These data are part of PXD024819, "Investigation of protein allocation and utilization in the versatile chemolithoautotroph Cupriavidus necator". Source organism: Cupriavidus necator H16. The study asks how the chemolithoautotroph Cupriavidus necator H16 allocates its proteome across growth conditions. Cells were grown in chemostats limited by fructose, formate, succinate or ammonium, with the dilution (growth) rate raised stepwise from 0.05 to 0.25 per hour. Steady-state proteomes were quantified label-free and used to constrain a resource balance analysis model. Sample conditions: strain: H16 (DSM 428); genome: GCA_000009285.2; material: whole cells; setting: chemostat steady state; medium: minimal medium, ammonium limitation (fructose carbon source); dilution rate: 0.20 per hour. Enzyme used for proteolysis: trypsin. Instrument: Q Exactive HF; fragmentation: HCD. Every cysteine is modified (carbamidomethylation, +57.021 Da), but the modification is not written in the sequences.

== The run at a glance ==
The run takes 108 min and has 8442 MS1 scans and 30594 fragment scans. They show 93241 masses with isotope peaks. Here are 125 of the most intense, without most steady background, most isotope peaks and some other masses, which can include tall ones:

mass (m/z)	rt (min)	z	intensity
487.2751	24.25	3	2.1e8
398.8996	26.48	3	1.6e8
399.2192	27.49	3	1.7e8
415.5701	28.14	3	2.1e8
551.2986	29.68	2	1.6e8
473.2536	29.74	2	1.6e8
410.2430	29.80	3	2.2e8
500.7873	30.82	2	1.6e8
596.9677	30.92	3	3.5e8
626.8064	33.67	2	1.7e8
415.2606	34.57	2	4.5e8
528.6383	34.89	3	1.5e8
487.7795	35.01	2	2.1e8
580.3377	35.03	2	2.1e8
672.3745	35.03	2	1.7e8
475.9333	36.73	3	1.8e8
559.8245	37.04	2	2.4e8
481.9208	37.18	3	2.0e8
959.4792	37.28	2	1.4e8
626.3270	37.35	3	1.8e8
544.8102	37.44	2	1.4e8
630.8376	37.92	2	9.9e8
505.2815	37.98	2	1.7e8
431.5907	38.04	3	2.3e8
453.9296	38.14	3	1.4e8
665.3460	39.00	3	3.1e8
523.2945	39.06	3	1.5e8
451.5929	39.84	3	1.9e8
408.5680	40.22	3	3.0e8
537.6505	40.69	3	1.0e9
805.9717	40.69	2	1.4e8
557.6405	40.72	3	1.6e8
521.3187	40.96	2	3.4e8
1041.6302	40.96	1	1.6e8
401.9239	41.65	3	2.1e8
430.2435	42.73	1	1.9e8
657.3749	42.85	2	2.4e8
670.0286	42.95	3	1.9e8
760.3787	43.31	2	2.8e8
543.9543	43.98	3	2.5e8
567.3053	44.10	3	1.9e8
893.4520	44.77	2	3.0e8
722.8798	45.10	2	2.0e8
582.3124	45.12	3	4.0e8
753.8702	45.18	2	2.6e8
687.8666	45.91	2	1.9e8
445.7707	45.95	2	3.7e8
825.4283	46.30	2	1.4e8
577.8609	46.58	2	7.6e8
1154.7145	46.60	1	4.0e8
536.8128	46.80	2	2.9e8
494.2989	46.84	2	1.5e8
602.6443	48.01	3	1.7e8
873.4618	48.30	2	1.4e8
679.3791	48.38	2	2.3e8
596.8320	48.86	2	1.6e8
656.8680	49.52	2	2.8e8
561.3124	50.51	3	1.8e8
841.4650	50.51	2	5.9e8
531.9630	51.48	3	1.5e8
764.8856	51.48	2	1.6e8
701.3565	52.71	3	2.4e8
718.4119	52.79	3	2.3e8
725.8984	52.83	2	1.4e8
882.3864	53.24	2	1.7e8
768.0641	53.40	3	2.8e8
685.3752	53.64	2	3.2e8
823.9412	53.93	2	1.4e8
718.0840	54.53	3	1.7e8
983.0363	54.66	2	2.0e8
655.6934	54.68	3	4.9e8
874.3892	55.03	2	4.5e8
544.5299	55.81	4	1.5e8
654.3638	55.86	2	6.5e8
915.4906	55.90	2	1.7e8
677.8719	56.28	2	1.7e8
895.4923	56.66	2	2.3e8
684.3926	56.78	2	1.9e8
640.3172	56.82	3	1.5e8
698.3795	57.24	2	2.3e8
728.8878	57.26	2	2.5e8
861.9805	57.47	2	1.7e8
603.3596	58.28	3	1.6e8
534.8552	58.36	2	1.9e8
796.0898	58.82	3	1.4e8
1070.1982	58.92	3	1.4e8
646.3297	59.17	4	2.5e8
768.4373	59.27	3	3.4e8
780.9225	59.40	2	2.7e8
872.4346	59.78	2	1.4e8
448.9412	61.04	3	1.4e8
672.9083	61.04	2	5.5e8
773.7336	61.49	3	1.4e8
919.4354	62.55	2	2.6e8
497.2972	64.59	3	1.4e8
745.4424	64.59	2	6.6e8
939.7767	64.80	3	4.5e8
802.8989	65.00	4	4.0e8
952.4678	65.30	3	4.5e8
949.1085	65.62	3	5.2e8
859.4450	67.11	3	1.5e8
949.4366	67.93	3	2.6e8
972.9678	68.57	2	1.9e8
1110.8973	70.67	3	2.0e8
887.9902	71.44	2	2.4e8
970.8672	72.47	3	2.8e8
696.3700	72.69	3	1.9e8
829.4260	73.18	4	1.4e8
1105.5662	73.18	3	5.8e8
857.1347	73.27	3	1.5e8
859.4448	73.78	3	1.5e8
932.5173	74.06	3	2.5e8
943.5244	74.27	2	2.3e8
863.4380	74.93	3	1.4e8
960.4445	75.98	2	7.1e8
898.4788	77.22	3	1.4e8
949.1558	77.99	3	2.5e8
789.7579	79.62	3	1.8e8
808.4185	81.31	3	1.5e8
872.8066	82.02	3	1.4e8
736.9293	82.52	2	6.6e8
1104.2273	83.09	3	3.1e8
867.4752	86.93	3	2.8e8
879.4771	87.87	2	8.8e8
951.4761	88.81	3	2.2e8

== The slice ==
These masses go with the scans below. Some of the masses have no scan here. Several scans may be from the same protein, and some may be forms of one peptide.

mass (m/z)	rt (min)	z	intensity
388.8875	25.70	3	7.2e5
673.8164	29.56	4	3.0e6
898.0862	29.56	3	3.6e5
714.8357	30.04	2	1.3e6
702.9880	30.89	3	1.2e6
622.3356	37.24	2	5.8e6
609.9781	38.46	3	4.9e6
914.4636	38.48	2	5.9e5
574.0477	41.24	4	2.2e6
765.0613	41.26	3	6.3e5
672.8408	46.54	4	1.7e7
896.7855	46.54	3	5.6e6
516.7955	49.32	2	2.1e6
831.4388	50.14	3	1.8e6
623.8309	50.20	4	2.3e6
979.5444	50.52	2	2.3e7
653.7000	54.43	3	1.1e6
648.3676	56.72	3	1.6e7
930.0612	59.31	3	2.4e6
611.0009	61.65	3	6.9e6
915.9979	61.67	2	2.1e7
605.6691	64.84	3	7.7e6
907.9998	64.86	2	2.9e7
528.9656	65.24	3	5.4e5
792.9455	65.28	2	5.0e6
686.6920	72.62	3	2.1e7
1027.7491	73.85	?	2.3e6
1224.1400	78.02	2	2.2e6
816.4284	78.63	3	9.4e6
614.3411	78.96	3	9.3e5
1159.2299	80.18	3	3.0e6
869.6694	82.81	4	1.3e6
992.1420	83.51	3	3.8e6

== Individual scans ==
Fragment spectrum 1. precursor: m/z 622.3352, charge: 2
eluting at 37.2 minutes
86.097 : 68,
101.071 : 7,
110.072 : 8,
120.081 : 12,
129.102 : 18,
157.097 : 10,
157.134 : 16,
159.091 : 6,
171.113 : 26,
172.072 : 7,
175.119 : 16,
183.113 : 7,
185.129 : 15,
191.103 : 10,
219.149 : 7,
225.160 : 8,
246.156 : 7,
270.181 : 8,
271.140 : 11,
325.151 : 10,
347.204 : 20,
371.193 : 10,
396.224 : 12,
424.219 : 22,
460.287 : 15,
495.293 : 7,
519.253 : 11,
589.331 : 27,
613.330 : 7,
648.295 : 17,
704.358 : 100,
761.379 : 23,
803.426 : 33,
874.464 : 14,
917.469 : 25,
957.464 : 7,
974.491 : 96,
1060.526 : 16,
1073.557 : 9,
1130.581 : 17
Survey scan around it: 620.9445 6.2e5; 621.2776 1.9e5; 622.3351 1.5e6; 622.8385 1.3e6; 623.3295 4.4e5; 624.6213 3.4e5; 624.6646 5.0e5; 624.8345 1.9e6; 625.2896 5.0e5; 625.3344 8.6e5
Identified fragments: 86.097 -> L/I immonium, 129.102 -> GV-CO internal, 157.097 -> GV internal, 171.113 -> b2, 172.072 -> GN internal, 175.119 -> y1, 246.156 -> y2, 270.181 -> b3, 271.140 -> VGN internal, 347.204 -> y3, 424.219 -> b5-NH3, 460.287 -> y4, 589.331 -> y5, 613.330 -> precursor-H2O++, 704.358 -> y6, 803.426 -> y7, 917.469 -> y8, 957.464 -> y9-NH3, 974.491 -> y9, 1073.557 -> y10, 1130.581 -> y11
What it could be: {"LGVGNVDEITAR": "99%"}

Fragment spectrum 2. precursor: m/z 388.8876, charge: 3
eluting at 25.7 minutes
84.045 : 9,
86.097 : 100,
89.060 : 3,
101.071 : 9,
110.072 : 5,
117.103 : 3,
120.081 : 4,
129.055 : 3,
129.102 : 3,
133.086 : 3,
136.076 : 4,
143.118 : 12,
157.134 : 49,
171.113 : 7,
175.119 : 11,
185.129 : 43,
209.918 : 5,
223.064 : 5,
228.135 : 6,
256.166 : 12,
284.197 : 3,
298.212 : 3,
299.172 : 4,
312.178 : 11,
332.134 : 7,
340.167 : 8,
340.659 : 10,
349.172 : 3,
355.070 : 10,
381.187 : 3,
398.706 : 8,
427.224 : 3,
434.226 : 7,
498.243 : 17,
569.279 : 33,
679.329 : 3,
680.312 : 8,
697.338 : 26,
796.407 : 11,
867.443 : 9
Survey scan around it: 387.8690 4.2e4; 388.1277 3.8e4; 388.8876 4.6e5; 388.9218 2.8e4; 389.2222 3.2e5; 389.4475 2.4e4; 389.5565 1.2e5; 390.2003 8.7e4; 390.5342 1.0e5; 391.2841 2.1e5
Identified fragments: 84.045 -> E-H2O immonium, 86.097 -> L/I immonium, 101.071 -> Q immonium, 110.072 -> H immonium, 143.118 -> AV-CO internal, 157.134 -> a2, 171.113 -> AV internal, 175.119 -> y1, 185.129 -> b2, 228.135 -> VQ internal, 256.166 -> ALA internal, 284.197 -> LAV internal, 298.212 -> b3, 299.172 -> AVQ internal, 312.178 -> y2, 340.167 -> y6-H2O++, 340.659 -> y6-NH3++, 349.172 -> y6++, 398.706 -> y7++, 434.226 -> y8++, 498.243 -> y4, 569.279 -> y5, 679.329 -> y6-H2O, 680.312 -> y6-NH3, 697.338 -> y6, 796.407 -> y7, 867.443 -> y8
What it could be: {"LALAVQAGEHR": "99%"}

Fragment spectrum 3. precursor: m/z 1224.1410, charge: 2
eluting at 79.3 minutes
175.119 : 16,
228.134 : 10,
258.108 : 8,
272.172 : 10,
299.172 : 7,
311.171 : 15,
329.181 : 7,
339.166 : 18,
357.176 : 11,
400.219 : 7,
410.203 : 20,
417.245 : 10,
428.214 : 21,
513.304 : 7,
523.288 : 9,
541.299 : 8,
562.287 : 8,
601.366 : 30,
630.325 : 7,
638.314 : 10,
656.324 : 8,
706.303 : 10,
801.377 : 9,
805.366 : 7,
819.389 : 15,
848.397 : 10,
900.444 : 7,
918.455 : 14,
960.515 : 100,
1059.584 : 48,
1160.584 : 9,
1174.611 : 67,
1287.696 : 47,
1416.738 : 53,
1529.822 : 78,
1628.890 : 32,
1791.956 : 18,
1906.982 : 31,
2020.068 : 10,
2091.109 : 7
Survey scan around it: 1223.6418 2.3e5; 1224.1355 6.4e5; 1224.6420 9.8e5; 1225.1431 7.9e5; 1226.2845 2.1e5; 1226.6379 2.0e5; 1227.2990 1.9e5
Identified fragments: 175.119 -> y1, 228.134 -> AGV internal, 258.108 -> b3, 299.172 -> AGVA internal, 329.181 -> a4, 339.166 -> b4-H2O, 357.176 -> b4, 400.219 -> y3-NH3, 410.203 -> b5-H2O, 417.245 -> y3, 428.214 -> b5, 513.304 -> y4-NH3, 523.288 -> b6-H2O, 541.299 -> b6, 601.366 -> y5, 638.314 -> b7-H2O, 656.324 -> b7, 801.377 -> b8-H2O, 819.389 -> b8, 900.444 -> b9-H2O, 918.455 -> b9, 960.515 -> y8, 1059.584 -> y9, 1160.584 -> b11, 1174.611 -> y10, 1287.696 -> y11, 1416.738 -> y12, 1529.822 -> y13, 1628.890 -> y14, 1791.956 -> y15, 1906.982 -> y16, 2020.068 -> y17, 2091.109 -> y18
What it could be: {"EAGVAIDYVLEIDVPFDAIIER": "99%"}

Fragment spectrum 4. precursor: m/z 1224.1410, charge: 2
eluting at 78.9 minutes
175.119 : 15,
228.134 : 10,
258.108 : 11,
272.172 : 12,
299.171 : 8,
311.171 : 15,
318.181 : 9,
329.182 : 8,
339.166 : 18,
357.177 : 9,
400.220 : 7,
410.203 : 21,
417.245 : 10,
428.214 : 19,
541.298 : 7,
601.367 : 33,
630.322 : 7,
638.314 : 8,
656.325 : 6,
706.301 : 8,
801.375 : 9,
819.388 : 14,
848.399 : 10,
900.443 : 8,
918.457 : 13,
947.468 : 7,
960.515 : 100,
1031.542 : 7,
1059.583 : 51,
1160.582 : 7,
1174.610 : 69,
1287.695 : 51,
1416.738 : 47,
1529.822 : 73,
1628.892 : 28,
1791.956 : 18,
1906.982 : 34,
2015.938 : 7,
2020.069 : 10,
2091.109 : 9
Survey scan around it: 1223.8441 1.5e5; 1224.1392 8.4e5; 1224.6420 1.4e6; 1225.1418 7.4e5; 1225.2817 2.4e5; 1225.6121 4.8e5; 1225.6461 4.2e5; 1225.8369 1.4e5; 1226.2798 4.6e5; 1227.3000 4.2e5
Same precursor as scan 3 and at about the same time. Shared peaks include scan 3's y11, y12, y13, y14, y15, y16, y17 and y18.
Identified fragments: 175.119 -> y1, 228.134 -> AGV internal, 258.108 -> b3, 299.171 -> AGVA internal, 329.182 -> a4, 339.166 -> b4-H2O, 357.177 -> b4, 400.220 -> y3-NH3, 410.203 -> b5-H2O, 417.245 -> y3, 428.214 -> b5, 541.298 -> b6, 601.367 -> y5, 638.314 -> b7-H2O, 656.325 -> b7, 801.375 -> b8-H2O, 819.388 -> b8, 900.443 -> b9-H2O, 918.457 -> b9, 960.515 -> y8, 1031.542 -> b10, 1059.583 -> y9, 1160.582 -> b11, 1174.610 -> y10, 1287.695 -> y11, 1416.738 -> y12, 1529.822 -> y13, 1628.892 -> y14, 1791.956 -> y15, 1906.982 -> y16, 2020.069 -> y17, 2091.109 -> y18
What it could be: {"EAGVAIDYVLEIDVPFDAIIER": "99%"}

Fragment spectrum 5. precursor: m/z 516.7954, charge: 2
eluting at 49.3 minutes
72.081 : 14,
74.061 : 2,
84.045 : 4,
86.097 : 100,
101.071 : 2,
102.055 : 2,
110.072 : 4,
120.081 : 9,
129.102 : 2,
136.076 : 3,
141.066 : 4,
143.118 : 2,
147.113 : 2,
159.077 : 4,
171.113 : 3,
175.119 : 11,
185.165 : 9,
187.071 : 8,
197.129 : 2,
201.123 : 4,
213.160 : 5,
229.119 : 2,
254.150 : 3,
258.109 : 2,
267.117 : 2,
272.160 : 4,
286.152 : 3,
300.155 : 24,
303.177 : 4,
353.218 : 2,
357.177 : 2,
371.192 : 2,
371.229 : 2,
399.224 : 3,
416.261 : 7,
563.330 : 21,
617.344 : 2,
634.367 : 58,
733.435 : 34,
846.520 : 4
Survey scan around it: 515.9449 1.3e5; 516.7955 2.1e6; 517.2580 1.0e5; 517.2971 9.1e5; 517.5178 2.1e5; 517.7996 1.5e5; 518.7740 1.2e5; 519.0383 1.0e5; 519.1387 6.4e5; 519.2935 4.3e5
Identified fragments: 72.081 -> V immonium, 84.045 -> Q-NH3 immonium, 86.097 -> L/I immonium, 101.071 -> Q immonium, 120.081 -> F immonium, 143.118 -> VA-CO internal, 159.077 -> a2, 171.113 -> VA internal, 175.119 -> y1, 185.165 -> IV-CO internal, 187.071 -> b2, 201.123 -> DI-CO internal, 213.160 -> IV internal, 229.119 -> DI internal, 272.160 -> a3, 286.152 -> y2-NH3, 300.155 -> b3, 303.177 -> y2, 371.229 -> a4, 399.224 -> b4, 416.261 -> y3, 563.330 -> y4, 617.344 -> y5-NH3, 634.367 -> y5, 733.435 -> y6, 846.520 -> y7
What it could be: {"ADIVAFLQR": "99%"}

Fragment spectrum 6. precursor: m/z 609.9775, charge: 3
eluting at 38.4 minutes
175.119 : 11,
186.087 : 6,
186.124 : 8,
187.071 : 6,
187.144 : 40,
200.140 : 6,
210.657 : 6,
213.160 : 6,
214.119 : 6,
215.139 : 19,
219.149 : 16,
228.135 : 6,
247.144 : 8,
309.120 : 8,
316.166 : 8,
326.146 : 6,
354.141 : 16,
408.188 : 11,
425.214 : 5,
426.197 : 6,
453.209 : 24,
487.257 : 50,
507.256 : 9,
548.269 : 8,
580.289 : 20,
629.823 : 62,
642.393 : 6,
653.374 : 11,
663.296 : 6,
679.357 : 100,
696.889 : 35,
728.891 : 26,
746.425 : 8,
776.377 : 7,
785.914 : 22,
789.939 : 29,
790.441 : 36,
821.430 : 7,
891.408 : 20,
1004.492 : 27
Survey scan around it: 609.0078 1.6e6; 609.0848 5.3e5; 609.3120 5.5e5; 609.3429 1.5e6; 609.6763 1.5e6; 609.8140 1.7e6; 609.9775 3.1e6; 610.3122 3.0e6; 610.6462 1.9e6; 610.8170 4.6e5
Identified fragments: 175.119 -> y1, 186.087 -> AN internal, 186.124 -> NV-CO internal, 187.071 -> b2, 214.119 -> NV internal, 354.141 -> b4-H2O, 453.209 -> b5-H2O, 487.257 -> y8++, 580.289 -> y10++, 629.823 -> y11++, 679.357 -> y12++, 728.891 -> y13++, 785.914 -> y14++, 821.430 -> y15++
What it could be: {"EGANVVVADLREEAAER": "99%"}

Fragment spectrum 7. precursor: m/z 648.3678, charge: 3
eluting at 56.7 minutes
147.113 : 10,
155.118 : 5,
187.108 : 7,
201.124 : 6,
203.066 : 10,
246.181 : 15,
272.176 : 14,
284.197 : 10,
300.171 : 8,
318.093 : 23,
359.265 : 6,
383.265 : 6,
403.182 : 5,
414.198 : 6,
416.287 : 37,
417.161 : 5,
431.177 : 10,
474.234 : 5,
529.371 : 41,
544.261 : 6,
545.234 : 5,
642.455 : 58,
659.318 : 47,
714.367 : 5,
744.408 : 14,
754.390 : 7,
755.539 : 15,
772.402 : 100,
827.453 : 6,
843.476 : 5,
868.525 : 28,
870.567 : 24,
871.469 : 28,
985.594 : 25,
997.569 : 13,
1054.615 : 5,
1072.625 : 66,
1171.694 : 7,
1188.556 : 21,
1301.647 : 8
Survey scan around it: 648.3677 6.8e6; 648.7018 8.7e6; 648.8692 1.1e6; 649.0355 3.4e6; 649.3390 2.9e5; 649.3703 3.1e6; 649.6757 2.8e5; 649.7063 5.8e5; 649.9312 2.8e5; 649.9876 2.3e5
Identified fragments: 147.113 -> y1, 187.108 -> VS internal, 203.066 -> SD internal, 246.181 -> y2, 284.197 -> IIG internal, 318.093 -> SDD internal, 359.265 -> y3, 383.265 -> IGLV internal, 416.287 -> y4, 417.161 -> VSDD internal, 431.177 -> SDDI internal, 474.234 -> b4, 529.371 -> y5, 642.455 -> y6, 659.318 -> b7, 744.408 -> a8, 754.390 -> b8-H2O, 755.539 -> y7, 772.402 -> b8, 843.476 -> a9, 870.567 -> y8, 871.469 -> b9, 985.594 -> y9, 1054.615 -> y10-H2O, 1072.625 -> y10, 1171.694 -> y11, 1188.556 -> b12, 1301.647 -> b13
What it could be: {"KVMDAGGLVSDDIIIGLVK": "99%"}

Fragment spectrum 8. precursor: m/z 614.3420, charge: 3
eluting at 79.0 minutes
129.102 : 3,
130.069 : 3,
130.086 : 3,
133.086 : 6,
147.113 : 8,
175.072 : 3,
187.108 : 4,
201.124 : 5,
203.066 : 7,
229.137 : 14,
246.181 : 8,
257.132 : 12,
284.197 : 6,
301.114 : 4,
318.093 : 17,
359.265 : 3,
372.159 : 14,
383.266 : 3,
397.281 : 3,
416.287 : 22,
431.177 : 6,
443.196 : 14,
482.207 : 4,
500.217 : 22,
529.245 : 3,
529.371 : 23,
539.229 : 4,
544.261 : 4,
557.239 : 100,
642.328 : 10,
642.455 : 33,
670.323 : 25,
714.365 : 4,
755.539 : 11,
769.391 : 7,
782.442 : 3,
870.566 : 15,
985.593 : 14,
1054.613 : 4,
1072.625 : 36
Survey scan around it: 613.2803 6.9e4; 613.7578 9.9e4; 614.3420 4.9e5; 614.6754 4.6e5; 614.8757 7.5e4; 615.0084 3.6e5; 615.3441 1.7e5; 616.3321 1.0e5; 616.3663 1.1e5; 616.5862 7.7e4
Against scan 7, this peptide measures about 102.08 Da lighter. Recurring here: scan 7's y3, y4, y5, y6, y7, y8, y9 and y10. Shifted by that mass: that scan's b4 to 372.159 (b3 here), b7 to 557.239 (b6 here), b8 to 670.323 (b7 here), b9 to 769.391 (b8 here).
Identified fragments: 129.102 -> y1-H2O, 130.086 -> y1-NH3, 147.113 -> y1, 175.072 -> SD-CO internal, 187.108 -> VS internal, 203.066 -> SD internal, 229.137 -> a2, 246.181 -> y2, 257.132 -> b2, 284.197 -> IIG internal, 301.114 -> DAGG internal, 318.093 -> SDD internal, 359.265 -> y3, 372.159 -> b3, 383.266 -> IGLV internal, 397.281 -> IIIG internal, 416.287 -> y4, 431.177 -> SDDI internal, 443.196 -> b4, 482.207 -> b5-H2O, 500.217 -> b5, 529.245 -> a6, 529.371 -> y5, 539.229 -> b6-H2O, 557.239 -> b6, 642.328 -> a7, 642.455 -> y6, 670.323 -> b7, 755.539 -> y7, 769.391 -> b8, 870.566 -> y8, 985.593 -> y9, 1054.613 -> y10-H2O, 1072.625 -> y10
What it could be: {"(+26.02)-VMDAGGLVSDDIIIGLVK": "85%"}

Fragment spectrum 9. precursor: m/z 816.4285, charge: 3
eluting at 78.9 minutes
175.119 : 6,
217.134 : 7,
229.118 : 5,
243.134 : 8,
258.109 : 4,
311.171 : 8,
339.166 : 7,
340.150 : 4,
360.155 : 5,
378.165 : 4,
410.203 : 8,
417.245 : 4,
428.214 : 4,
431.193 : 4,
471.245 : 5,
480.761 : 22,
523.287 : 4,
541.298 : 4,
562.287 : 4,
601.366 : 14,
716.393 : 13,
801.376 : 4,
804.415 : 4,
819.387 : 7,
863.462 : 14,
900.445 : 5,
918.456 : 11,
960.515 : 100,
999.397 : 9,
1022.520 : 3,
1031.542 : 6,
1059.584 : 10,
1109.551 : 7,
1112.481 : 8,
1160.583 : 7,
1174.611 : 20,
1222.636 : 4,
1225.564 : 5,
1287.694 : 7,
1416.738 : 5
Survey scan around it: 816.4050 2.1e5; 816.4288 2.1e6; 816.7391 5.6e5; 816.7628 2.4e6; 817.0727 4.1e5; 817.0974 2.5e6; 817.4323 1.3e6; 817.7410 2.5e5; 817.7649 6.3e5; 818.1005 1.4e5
The same neutral mass as scan 3, at another charge and at about the same time. Recurring here: that scan's y1, y3, y5, y8, y9, y10, y11 and y12.
Identified fragments: 175.119 -> y1, 229.118 -> ID internal, 243.134 -> LE internal, 258.109 -> b3, 339.166 -> b4-H2O, 360.155 -> PFD internal, 378.165 -> DYV internal, 410.203 -> b5-H2O, 417.245 -> y3, 428.214 -> b5, 431.193 -> PFDA internal, 471.245 -> LEID internal, 480.761 -> y8++, 523.287 -> b6-H2O, 541.298 -> b6, 601.366 -> y5, 716.393 -> y6, 801.376 -> b8-H2O, 819.387 -> b8, 863.462 -> y7, 900.445 -> b9-H2O, 918.456 -> b9, 960.515 -> y8, 1031.542 -> b10, 1059.584 -> y9, 1160.583 -> b11, 1174.611 -> y10, 1287.694 -> y11, 1416.738 -> y12
What it could be: {"EAGVAIDYVLEIDVPFDAIIER": "99%"}

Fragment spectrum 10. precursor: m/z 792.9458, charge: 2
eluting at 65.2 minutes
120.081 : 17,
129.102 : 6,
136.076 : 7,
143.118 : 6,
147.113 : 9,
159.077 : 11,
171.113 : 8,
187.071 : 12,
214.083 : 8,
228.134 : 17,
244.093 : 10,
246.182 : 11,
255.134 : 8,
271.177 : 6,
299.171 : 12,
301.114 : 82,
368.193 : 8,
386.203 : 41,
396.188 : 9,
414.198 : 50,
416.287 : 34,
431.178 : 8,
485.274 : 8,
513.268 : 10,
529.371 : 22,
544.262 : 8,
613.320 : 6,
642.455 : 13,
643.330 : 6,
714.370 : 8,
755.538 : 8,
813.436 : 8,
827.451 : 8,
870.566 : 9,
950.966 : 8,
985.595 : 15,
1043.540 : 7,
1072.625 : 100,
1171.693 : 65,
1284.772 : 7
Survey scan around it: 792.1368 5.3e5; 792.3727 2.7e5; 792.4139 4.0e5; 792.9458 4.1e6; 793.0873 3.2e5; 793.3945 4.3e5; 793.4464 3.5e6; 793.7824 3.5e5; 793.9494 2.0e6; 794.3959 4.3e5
Relative to scan 7, the neutral mass is about 358.20 Da lighter. Shared peaks include that scan's y4, y5, y6, y7, y8, y9, y10 and y11. Moved by the same mass: that scan's b7 to 301.114 (b4 here), b8 to 414.198 (b5 here), b9 to 513.268 (b6 here).
Identified fragments: 129.102 -> y1-H2O, 143.118 -> GL-CO internal, 147.113 -> y1, 159.077 -> a2, 171.113 -> GL internal, 187.071 -> b2, 228.134 -> GGL internal, 244.093 -> b3, 246.182 -> y2, 299.171 -> AGGL internal, 301.114 -> b4, 386.203 -> a5, 396.188 -> b5-H2O, 414.198 -> b5, 416.287 -> y4, 431.178 -> SDDI internal, 485.274 -> a6, 513.268 -> b6, 529.371 -> y5, 642.455 -> y6, 755.538 -> y7, 870.566 -> y8, 985.595 -> y9, 1072.625 -> y10, 1171.693 -> y11, 1284.772 -> y12
What it could be: {"DAGGLVSDDIIIGLVK": "99%"}

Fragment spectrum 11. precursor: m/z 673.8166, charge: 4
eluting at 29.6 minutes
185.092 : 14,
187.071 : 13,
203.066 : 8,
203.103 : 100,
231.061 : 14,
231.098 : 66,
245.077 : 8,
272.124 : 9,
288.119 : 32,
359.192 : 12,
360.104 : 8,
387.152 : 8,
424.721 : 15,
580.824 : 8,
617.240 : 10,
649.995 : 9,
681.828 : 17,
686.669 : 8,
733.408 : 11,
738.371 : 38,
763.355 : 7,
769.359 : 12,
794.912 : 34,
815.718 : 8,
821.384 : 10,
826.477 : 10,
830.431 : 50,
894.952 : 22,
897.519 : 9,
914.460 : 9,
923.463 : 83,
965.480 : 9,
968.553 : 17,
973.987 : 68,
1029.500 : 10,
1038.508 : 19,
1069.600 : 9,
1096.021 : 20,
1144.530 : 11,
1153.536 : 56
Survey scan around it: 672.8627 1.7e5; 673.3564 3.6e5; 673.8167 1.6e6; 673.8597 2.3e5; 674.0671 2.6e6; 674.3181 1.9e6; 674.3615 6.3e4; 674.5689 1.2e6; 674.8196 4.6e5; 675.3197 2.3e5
Identified fragments: 187.071 -> EG internal, 203.066 -> DD-CO internal, 203.103 -> a2, 231.061 -> DD internal, 231.098 -> b2, 245.077 -> DE internal, 272.124 -> GVD internal, 288.119 -> b3, 360.104 -> DDE internal, 387.152 -> GVDD internal, 424.721 -> y7++, 617.240 -> b6, 681.828 -> y11++, 733.408 -> y6, 738.371 -> y12++, 769.359 -> y20+++, 794.912 -> y13++, 821.384 -> y22+++, 830.431 -> y14++, 894.952 -> y15++, 914.460 -> y16-H2O++, 923.463 -> y16++, 965.480 -> y17-NH3++, 973.987 -> y17++, 1029.500 -> y18-H2O++, 1038.508 -> y18++, 1096.021 -> y19++, 1144.530 -> y20-H2O++, 1153.536 -> y20++
What it could be: {"TEGVDDETGEALIQRDDDKEETVK": "99%"}

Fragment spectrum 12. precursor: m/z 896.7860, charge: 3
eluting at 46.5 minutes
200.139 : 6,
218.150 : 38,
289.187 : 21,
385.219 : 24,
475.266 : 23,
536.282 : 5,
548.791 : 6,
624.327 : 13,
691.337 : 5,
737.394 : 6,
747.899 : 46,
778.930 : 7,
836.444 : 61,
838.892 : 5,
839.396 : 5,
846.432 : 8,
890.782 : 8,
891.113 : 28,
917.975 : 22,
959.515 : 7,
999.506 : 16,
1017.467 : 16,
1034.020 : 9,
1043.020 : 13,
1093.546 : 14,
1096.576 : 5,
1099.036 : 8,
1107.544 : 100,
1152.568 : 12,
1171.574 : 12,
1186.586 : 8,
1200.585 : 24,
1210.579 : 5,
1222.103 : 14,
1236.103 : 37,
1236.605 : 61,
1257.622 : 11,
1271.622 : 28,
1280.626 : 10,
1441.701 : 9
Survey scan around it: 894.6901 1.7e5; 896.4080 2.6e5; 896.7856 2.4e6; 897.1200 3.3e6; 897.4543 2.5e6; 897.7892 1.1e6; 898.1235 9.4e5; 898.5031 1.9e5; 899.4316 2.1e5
Identified fragments: 200.139 -> y2-H2O, 218.150 -> y2, 289.187 -> y3, 385.219 -> b3, 475.266 -> y4, 624.327 -> b10++, 691.337 -> y6, 778.930 -> b13++, 836.444 -> b14++, 890.782 -> precursor-H2O+++, 891.113 -> precursor-NH3+++, 917.975 -> b15++, 999.506 -> b16++, 1017.467 -> y8, 1034.020 -> b17-H2O++, 1043.020 -> b17++, 1099.036 -> b18-NH3++, 1107.544 -> b18++, 1152.568 -> y19++, 1200.585 -> b19++, 1236.103 -> b20++, 1236.605 -> b20++ 13C, 1257.622 -> y21-H2O++, 1271.622 -> b21++, 1441.701 -> y12
What it could be: {"RLDVYSQQTRPLVDYYSEWAAK": "99%"}

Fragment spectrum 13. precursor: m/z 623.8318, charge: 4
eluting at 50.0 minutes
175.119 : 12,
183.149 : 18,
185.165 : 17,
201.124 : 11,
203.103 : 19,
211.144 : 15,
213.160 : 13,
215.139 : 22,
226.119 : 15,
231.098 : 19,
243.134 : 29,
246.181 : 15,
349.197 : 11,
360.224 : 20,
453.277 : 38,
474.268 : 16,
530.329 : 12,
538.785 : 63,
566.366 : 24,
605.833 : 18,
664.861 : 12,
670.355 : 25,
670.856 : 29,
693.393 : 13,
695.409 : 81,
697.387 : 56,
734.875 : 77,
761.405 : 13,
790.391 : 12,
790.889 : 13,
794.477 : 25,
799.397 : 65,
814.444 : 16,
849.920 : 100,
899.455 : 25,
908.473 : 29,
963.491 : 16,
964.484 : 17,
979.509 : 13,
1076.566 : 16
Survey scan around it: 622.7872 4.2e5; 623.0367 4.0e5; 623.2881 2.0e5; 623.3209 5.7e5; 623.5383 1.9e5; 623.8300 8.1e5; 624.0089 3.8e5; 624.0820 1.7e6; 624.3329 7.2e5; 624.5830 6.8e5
Identified fragments: 183.149 -> PI-CO internal, 201.124 -> VT internal, 203.103 -> TE-CO internal, 211.144 -> PI internal, 215.139 -> LE-CO internal, 226.119 -> b2-NH3, 231.098 -> TE internal, 243.134 -> LE internal, 246.181 -> y2, 360.224 -> y3, 530.329 -> y5, 566.366 -> b5, 605.833 -> y10++, 670.355 -> y11++, 670.856 -> y11++ 13C, 693.393 -> y6, 695.409 -> b6, 734.875 -> y12++, 790.391 -> y13-H2O++, 790.889 -> y13-NH3++, 794.477 -> b7, 799.397 -> y13++, 849.920 -> y14++, 899.455 -> y15++
What it could be: {"NKPILEVTEEEFDRVYAVNVK": "99%"}

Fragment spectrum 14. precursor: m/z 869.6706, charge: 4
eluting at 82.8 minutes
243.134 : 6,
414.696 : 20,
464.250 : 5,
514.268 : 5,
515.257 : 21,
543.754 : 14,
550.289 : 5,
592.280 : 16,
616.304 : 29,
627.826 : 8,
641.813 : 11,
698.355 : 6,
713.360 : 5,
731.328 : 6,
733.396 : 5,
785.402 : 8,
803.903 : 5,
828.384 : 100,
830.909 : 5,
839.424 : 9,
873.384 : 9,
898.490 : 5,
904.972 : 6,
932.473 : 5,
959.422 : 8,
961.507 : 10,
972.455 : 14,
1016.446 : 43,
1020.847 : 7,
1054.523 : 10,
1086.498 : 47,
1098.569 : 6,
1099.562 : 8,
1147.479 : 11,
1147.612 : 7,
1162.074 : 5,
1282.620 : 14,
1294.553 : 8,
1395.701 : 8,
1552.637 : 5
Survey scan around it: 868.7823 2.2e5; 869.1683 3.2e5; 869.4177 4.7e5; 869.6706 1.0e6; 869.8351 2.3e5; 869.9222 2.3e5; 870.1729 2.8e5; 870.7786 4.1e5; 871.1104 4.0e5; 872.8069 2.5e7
Identified fragments: 243.134 -> LE internal, 414.696 -> y7++, 515.257 -> y4, 543.754 -> b9++, 592.280 -> b10++, 616.304 -> y5, 641.813 -> b11++, 698.355 -> b12++, 713.360 -> b6, 731.328 -> y6, 803.903 -> b15-H2O++, 828.384 -> y7, 839.424 -> b16-H2O++, 873.384 -> b7, 904.972 -> b17++, 959.422 -> y8, 961.507 -> b18++, 972.455 -> b8, 1016.446 -> y9, 1086.498 -> b9, 1147.479 -> y10, 1282.620 -> b11, 1294.553 -> y11, 1395.701 -> b12, 1552.637 -> y13
What it could be: {"DNIRVN(+0.98)CVNPVIGATALLEEFMGMPDTPENR as its M+2 isotope": "50%", "DN(+0.98)IRVNCVNPVIGATALLEEFMGMPDTPENR as its M+2 isotope": "40%"}

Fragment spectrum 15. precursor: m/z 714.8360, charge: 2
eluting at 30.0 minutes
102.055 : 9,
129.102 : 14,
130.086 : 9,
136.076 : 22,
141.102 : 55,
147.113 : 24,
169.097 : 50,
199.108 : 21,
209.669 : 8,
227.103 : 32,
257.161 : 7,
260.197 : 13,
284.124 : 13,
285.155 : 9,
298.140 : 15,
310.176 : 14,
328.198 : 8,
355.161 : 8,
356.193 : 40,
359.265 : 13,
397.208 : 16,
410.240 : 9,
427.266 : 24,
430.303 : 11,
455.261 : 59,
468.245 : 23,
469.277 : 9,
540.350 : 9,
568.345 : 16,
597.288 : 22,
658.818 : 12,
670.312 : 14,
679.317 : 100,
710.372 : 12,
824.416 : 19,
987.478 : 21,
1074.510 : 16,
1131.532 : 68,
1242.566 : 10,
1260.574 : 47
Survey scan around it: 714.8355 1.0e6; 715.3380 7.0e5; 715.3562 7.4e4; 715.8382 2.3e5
Identified fragments: 102.055 -> E immonium, 129.102 -> y1-H2O, 130.086 -> y1-NH3, 136.076 -> Y immonium, 141.102 -> a2, 147.113 -> y1, 169.097 -> b2, 199.108 -> PE-CO internal, 227.103 -> PE internal, 284.124 -> PEG internal, 298.140 -> b3, 310.176 -> y2, 355.161 -> b4, 397.208 -> y3, 468.245 -> y4, 597.288 -> y5, 670.312 -> y12-H2O++, 679.317 -> y12++, 710.372 -> y6, 824.416 -> y7, 987.478 -> y8, 1074.510 -> y9, 1131.532 -> y10, 1242.566 -> y11-H2O, 1260.574 -> y11
What it could be: {"APEGSYNIEASYK": "99%"}

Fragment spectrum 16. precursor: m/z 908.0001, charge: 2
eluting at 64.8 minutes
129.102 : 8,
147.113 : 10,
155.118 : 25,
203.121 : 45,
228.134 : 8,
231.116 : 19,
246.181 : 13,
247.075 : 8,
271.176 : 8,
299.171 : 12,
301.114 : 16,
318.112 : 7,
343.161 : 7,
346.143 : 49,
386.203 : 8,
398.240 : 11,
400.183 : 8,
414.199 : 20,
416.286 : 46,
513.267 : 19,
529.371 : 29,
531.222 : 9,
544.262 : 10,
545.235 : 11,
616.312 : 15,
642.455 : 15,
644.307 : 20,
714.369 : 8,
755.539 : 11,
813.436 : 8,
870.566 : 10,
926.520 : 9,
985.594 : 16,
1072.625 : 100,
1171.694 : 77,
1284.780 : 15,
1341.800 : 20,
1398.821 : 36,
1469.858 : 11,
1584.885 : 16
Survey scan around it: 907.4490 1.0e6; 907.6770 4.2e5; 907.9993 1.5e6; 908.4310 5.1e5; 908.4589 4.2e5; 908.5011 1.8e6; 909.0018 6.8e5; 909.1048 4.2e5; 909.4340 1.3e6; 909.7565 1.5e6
Compared with scan 8, this peptide measures about 26.02 Da lighter. Recurring here: scan 8's y2, y4, y5, y6, y7, y8, y9 and y10. Moved by the same mass: that scan's b2 to 231.116, b3 to 346.143, b6 to 531.222, b7 to 644.307.
Identified fragments: 129.102 -> y1-H2O, 147.113 -> y1, 203.121 -> a2, 228.134 -> GGL internal, 231.116 -> b2, 246.181 -> y2, 247.075 -> MD internal, 299.171 -> AGGL internal, 301.114 -> DAGG internal, 318.112 -> MDA internal, 346.143 -> b3, 416.286 -> y4, 529.371 -> y5, 531.222 -> b6, 616.312 -> a7, 642.455 -> y6, 644.307 -> b7, 755.539 -> y7, 870.566 -> y8, 985.594 -> y9, 1072.625 -> y10, 1171.694 -> y11, 1284.780 -> y12, 1341.800 -> y13, 1398.821 -> y14, 1469.858 -> y15, 1584.885 -> y16
What it could be: {"VMDAGGLVSDDIIIGLVK": "99%"}

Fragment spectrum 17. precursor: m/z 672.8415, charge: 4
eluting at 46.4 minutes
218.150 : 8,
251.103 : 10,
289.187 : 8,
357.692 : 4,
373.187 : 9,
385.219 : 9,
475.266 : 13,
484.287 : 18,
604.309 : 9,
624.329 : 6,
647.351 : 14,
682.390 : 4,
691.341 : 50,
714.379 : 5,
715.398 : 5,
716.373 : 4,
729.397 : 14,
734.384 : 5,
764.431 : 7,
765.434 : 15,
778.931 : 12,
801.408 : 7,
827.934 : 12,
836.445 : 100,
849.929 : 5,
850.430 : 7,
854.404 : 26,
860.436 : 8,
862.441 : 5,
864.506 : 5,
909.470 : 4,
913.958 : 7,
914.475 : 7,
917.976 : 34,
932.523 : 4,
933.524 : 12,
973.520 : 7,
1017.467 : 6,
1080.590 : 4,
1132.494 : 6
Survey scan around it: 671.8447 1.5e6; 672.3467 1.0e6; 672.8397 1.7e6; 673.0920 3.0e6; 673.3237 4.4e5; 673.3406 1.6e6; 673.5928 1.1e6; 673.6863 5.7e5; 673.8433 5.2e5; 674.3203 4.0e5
Same neutral mass as scan 12, at another charge and at about the same time. Shared peaks include that scan's b13++, b14++, b15++, y2, y3, y4, y6 and y8.
Identified fragments: 218.150 -> y2, 251.103 -> YS internal, 289.187 -> y3, 385.219 -> b3, 475.266 -> y4, 484.287 -> b4, 604.309 -> y5, 624.329 -> b10++, 647.351 -> b5, 691.341 -> y6, 716.373 -> b6-H2O, 729.397 -> b12++, 734.384 -> b6, 778.931 -> b13++, 827.934 -> b14-NH3++, 836.445 -> b14++, 849.929 -> y14++, 850.430 -> y14++ 13C, 854.404 -> y7, 862.441 -> b7, 909.470 -> b15-NH3++, 913.958 -> y15++, 917.976 -> b15++, 1017.467 -> y8, 1132.494 -> y9
What it could be: {"RLDVYSQQTRPLVDYYSEWAAK": "99%"}

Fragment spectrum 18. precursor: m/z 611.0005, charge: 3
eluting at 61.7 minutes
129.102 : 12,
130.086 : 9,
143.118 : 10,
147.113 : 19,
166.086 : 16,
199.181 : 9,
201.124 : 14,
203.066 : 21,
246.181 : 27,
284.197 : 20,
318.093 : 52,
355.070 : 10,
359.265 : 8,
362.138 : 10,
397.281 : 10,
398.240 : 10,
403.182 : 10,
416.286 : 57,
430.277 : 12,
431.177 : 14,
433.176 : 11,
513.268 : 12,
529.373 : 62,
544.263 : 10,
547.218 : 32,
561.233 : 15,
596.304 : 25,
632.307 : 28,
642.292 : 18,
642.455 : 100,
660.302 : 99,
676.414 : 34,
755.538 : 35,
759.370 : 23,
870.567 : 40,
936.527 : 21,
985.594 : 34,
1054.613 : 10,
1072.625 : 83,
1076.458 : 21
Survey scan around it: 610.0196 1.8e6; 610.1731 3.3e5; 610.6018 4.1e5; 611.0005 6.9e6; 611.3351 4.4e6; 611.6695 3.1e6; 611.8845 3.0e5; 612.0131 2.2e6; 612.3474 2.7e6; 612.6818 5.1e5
Compared with scan 16, this peptide measures about 15.99 Da heavier. Shared peaks include that scan's y2, y4, y5, y6, y7, y8, y9 and y10. Shifted by that mass: that scan's b3 to 362.138, b6 to 547.218, b7 to 660.302.
Identified fragments: 129.102 -> y1-H2O, 130.086 -> y1-NH3, 147.113 -> y1, 203.066 -> SD internal, 246.181 -> y2, 284.197 -> IIG internal, 318.093 -> SDD internal, 359.265 -> y3, 362.138 -> b3, 397.281 -> IIIG internal, 416.286 -> y4, 431.177 -> SDDI internal, 433.176 -> b4, 529.373 -> y5, 547.218 -> b6, 596.304 -> b7-CH4SO, 632.307 -> a7, 642.292 -> b7-H2O, 642.455 -> y6, 660.302 -> b7, 755.538 -> y7, 759.370 -> b8, 870.567 -> y8, 985.594 -> y9, 1054.613 -> y10-H2O, 1072.625 -> y10, 1076.458 -> b11
What it could be: {"VM(+15.99)DAGGLVSDDIIIGLVK": "99%"}

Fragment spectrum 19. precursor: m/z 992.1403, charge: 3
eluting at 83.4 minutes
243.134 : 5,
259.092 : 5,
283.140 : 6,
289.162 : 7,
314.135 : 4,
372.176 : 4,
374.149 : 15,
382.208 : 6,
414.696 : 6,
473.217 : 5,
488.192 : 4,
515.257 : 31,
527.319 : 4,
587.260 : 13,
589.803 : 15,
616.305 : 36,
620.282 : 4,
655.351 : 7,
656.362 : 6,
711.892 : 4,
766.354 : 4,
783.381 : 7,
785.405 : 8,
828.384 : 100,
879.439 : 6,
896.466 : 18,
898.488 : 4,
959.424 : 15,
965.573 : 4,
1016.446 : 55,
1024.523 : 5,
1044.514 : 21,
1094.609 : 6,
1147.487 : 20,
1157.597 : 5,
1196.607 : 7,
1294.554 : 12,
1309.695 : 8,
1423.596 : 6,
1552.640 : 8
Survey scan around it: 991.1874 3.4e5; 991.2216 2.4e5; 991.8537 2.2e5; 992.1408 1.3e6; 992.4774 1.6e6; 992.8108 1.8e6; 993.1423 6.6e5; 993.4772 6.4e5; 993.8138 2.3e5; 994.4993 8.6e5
Identified fragments: 243.134 -> LE internal, 259.092 -> EE internal, 289.162 -> y2, 314.135 -> PDT internal, 372.176 -> LEE internal, 374.149 -> b3, 414.696 -> y7++, 473.217 -> b4, 488.192 -> NCVN internal, 515.257 -> y4, 587.260 -> b5, 616.305 -> y5, 766.354 -> b7-NH3, 783.381 -> b7, 828.384 -> y7, 879.439 -> b8-NH3, 896.466 -> b8, 959.424 -> y8, 1016.446 -> y9, 1024.523 -> b10, 1147.487 -> y10, 1196.607 -> b12, 1294.554 -> y11, 1309.695 -> b13, 1423.596 -> y12, 1552.640 -> y13
What it could be: {"VNCVNPVIGATALLEEFMGMPDTPENR": "99%"}

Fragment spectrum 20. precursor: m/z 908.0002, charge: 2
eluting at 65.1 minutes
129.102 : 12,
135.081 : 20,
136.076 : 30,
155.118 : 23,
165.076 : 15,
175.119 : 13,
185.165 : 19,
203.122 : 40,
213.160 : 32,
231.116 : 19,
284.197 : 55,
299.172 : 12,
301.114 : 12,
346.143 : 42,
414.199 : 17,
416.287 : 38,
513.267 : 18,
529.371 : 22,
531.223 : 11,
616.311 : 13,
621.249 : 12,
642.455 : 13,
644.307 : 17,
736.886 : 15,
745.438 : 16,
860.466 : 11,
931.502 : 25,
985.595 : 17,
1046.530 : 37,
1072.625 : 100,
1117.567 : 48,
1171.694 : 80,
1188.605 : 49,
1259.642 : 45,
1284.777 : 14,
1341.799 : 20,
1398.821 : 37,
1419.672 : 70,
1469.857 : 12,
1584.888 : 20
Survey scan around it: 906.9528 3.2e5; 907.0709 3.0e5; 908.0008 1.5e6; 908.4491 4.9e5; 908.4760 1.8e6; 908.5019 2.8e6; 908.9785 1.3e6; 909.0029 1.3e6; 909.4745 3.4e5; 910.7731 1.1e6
Same precursor as scan 16 and at about the same time. Shared peaks include that scan's y9, y10, y11, y12, y13, y14, y15 and y16.
Identified fragments: 129.102 -> y1-H2O, 203.122 -> a2, 231.116 -> b2, 299.172 -> AGGL internal, 301.114 -> DAGG internal, 346.143 -> b3, 416.287 -> y4, 529.371 -> y5, 531.223 -> b6, 616.311 -> a7, 642.455 -> y6, 644.307 -> b7, 985.595 -> y9, 1072.625 -> y10, 1171.694 -> y11, 1284.777 -> y12, 1341.799 -> y13, 1398.821 -> y14, 1469.857 -> y15, 1584.888 -> y16
What it could be: {"VMDAGGLVSDDIIIGLVK": "99%"}
Probably mixed in: LVAICAAADADALLAAMR, charge 2, m/z 908.48; its peaks: 175.119 -> y1, 213.160 -> b2, 284.197 -> b3, 745.438 -> y7, 860.466 -> y8, 931.502 -> y9, 1046.530 -> y10, 1117.567 -> y11, 1188.605 -> y12, 1259.642 -> y13, 1419.672 -> y14

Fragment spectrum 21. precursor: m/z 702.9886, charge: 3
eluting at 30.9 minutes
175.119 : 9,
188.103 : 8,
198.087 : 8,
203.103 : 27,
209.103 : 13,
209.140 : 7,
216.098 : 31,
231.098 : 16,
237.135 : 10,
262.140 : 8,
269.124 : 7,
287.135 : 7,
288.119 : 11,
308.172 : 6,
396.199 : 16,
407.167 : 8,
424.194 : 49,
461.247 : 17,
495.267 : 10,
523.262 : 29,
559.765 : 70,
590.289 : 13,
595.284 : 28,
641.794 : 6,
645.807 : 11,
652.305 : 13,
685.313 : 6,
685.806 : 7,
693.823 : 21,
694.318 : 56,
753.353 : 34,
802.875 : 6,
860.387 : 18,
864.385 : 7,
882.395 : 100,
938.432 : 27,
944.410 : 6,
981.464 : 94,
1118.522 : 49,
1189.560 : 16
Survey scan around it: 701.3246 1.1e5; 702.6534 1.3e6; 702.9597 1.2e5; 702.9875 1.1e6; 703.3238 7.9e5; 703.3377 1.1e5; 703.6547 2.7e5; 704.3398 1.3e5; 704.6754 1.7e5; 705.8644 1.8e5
Identified fragments: 203.103 -> a2, 231.098 -> b2, 262.140 -> y2, 288.119 -> b3, 802.875 -> y14++, 860.387 -> y15++, 938.432 -> y17++
What it could be: {"TEGVDDETGEALIQRDDDK as its M+1 isotope": "90%"}

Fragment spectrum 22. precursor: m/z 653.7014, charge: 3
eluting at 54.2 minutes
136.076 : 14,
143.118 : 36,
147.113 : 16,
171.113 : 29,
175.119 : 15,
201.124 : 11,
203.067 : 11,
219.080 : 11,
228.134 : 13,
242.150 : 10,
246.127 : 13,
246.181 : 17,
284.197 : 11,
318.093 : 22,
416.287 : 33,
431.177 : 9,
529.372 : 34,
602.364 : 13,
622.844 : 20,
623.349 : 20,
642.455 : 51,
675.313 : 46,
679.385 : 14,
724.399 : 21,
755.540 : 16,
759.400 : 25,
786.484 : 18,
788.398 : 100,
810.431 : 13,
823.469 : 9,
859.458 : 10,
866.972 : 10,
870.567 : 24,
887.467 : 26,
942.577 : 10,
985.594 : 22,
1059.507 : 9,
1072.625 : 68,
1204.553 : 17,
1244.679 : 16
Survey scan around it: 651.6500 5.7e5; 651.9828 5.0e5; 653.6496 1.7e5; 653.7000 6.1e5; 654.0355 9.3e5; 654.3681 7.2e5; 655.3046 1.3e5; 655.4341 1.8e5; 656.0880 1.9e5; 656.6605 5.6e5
Relative to scan 7, this peptide measures about 16.00 Da heavier. The peaks in common include scan 7's y2, y4, y5, y6, y7, y8, y9 and y10. Moved by the same mass: scan 7's b7 to 675.313, b8 to 788.398, b9 to 887.467, b12 to 1204.553.
Identified fragments: 143.118 -> GL-CO internal, 147.113 -> y1, 171.113 -> GL internal, 203.067 -> SD internal, 228.134 -> GGL internal, 246.181 -> y2, 284.197 -> IIG internal, 318.093 -> SDD internal, 416.287 -> y4, 431.177 -> SDDI internal, 529.372 -> y5, 642.455 -> y6, 675.313 -> b7, 724.399 -> b8-CH4SO, 755.540 -> y7, 788.398 -> b8, 823.469 -> b9-CH4SO, 870.567 -> y8, 887.467 -> b9, 985.594 -> y9, 1072.625 -> y10, 1204.553 -> b12
What it could be: {"KVM(+15.99)DAGGLVSDDIIIGLVK": "99%"}

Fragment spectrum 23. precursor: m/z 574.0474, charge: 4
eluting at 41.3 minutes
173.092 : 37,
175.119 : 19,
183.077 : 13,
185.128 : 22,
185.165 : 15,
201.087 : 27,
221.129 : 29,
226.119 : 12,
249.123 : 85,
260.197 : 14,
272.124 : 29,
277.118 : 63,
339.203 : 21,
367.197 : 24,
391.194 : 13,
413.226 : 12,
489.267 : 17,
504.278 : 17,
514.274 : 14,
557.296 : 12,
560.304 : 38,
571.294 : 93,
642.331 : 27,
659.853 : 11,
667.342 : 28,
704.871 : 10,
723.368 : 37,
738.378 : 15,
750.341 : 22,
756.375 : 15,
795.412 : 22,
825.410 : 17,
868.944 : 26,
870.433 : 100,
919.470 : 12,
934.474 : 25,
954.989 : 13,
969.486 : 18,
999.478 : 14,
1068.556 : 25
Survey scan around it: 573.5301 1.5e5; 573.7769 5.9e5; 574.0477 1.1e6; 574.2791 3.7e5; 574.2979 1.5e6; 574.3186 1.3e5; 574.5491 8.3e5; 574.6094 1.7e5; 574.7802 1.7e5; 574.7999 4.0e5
Identified fragments: 173.092 -> a2, 175.119 -> y1, 183.077 -> b2-H2O, 185.128 -> AL internal, 201.087 -> b2, 221.129 -> TF-CO internal, 249.123 -> TF internal, 272.124 -> b3, 367.197 -> b4-H2O, 413.226 -> y3, 514.274 -> y4, 557.296 -> b6, 571.294 -> y5, 642.331 -> y6, 659.853 -> y12++, 756.375 -> y7, 795.412 -> y15++, 868.944 -> y16++, 919.470 -> y17++, 954.989 -> y18++, 969.486 -> y9, 1068.556 -> y10
What it could be: {"EAALATFGDVHIVVNNAGTTHR": "99%"}

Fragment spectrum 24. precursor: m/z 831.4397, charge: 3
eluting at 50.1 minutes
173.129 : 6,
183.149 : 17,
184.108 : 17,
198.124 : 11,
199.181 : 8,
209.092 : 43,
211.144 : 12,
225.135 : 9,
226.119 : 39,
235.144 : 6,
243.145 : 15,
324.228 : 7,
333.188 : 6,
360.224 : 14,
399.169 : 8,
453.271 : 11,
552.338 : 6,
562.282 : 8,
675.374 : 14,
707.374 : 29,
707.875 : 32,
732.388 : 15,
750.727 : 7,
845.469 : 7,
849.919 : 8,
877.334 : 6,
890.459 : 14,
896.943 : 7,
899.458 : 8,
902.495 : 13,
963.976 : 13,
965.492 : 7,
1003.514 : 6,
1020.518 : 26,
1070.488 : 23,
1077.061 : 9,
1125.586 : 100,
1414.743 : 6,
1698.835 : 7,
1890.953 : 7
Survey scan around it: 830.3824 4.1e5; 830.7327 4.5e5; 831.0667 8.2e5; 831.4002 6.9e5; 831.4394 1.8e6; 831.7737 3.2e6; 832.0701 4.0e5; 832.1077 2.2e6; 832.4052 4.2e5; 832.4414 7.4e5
The same neutral mass as scan 13, at another charge and at about the same time. The peaks in common include that scan's y3, y14++ and y15++.
Identified fragments: 183.149 -> PI-CO internal, 211.144 -> PI internal, 225.135 -> b2-H2O, 226.119 -> b2-NH3, 243.145 -> b2, 324.228 -> PIL internal, 360.224 -> y3, 453.271 -> PILE internal, 552.338 -> PILEV internal, 750.727 -> y19+++, 849.919 -> y14++, 899.458 -> y15++, 963.976 -> y16++, 1020.518 -> y17++, 1077.061 -> y18++, 1125.586 -> y19++, 1698.835 -> y14
What it could be: {"NKPILEVTEEEFDRVYAVNVK": "90%"}

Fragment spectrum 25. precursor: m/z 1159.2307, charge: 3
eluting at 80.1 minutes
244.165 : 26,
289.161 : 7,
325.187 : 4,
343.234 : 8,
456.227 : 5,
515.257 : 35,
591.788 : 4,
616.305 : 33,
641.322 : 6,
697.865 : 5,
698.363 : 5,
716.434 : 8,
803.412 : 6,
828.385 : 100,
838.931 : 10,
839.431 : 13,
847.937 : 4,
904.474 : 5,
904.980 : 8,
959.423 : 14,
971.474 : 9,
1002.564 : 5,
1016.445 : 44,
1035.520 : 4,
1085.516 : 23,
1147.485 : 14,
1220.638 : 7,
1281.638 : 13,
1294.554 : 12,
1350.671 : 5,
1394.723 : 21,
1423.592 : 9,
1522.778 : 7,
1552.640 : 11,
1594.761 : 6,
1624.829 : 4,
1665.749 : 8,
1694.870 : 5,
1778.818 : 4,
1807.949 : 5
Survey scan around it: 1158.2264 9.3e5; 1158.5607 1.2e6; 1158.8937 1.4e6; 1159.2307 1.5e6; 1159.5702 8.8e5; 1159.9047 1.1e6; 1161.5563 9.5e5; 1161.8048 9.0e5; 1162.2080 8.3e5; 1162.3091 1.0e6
Identified fragments: 289.161 -> y2, 515.257 -> y4, 591.788 -> b10++, 616.305 -> y5, 641.322 -> b11++, 697.865 -> b12++, 698.363 -> b12++ 13C, 803.412 -> b15-H2O++, 828.385 -> y7, 838.931 -> b16-H2O++, 839.431 -> b16-H2O++ 13C, 847.937 -> b16++, 904.474 -> b17++, 904.980 -> b17++ 13C, 959.423 -> y8, 971.474 -> b8, 1016.445 -> y9, 1085.516 -> b9, 1147.485 -> y10, 1281.638 -> b11, 1294.554 -> y11, 1394.723 -> b12, 1423.592 -> y12, 1522.778 -> b14, 1552.640 -> y13, 1694.870 -> b16, 1778.818 -> y15, 1807.949 -> b17
What it could be: {"DNIRVNCVNPVIGATALLEEFMGMPDTPENR as its M+3 isotope": "99%"}

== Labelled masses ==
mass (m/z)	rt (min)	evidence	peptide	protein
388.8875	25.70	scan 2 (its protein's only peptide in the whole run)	LALAVQAGEHR	copD (rests on one peptide)
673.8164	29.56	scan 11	TEGVDDETGEALIQRDDDKEETVK	adk
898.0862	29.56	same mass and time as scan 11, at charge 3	TEGVDDETGEALIQRDDDKEETVK	adk
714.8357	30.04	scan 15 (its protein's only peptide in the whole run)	APEGSYNIEASYK	Uncharacterized protein (Q0K9F3) (rests on one peptide)
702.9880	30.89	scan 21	TEGVDDETGEALIQRDDDK as its M+1 isotope	adk
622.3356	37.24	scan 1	LGVGNVDEITAR	adk
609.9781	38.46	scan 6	EGANVVVADLREEAAER	SDR family oxidoreductase (Q0KDN0)
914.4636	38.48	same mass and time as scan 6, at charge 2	EGANVVVADLREEAAER	SDR family oxidoreductase (Q0KDN0)
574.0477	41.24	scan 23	EAALATFGDVHIVVNNAGTTHR	SDR family oxidoreductase (Q0KDN0)
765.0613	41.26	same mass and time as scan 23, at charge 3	EAALATFGDVHIVVNNAGTTHR	SDR family oxidoreductase (Q0KDN0)
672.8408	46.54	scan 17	RLDVYSQQTRPLVDYYSEWAAK	adk
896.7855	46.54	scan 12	RLDVYSQQTRPLVDYYSEWAAK	adk
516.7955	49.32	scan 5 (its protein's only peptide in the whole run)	ADIVAFLQR	Nuclear transport factor 2 family protein (Q0K288) (rests on one peptide)
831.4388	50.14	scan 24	NKPILEVTEEEFDRVYAVNVK	SDR family oxidoreductase (Q0KDN0)
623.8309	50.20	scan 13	NKPILEVTEEEFDRVYAVNVK	SDR family oxidoreductase (Q0KDN0)
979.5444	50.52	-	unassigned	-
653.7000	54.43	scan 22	KVM(+15.99)DAGGLVSDDIIIGLVK	adk
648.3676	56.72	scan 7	KVMDAGGLVSDDIIIGLVK	adk
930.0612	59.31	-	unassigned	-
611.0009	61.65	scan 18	VM(+15.99)DAGGLVSDDIIIGLVK	adk
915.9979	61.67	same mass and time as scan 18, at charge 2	VM(+15.99)DAGGLVSDDIIIGLVK	adk
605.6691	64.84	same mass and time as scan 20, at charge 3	VMDAGGLVSDDIIIGLVK	adk
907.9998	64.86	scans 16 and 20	VMDAGGLVSDDIIIGLVK	adk
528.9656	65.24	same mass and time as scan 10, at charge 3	DAGGLVSDDIIIGLVK	adk
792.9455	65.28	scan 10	DAGGLVSDDIIIGLVK	adk
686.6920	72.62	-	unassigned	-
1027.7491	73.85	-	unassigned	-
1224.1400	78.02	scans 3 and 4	EAGVAIDYVLEIDVPFDAIIER	adk
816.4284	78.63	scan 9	EAGVAIDYVLEIDVPFDAIIER	adk
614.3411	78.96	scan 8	(+26.02)-VMDAGGLVSDDIIIGLVK	adk
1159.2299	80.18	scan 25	DNIRVNCVNPVIGATALLEEFMGMPDTPENR as its M+3 isotope	SDR family oxidoreductase (Q0KDN0)
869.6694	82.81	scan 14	DNIRVN(+0.98)CVNPVIGATALLEEFMGMPDTPENR as its M+2 isotope (uncertain)	SDR family oxidoreductase (Q0KDN0)
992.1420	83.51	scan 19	VNCVNPVIGATALLEEFMGMPDTPENR	SDR family oxidoreductase (Q0KDN0)

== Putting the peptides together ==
- Scans 1, 3, 4, 7, 8, 9, 10, 11, 12, 16, 17, 18, 20, 21 and 22: 8 peptides of Adenylate kinase (adk, Q0KE20). These scans cover residues 51-69, 98-119, 142-165, 167-188 and 204-215 of its 221 residues.
- Scans 6, 13, 14, 19, 23, 24 and 25: 5 peptides of SDR family oxidoreductase (H16_A0743, Q0KDN0). These scans cover residues 28-44, 74-116 and 176-206 of its 252 residues.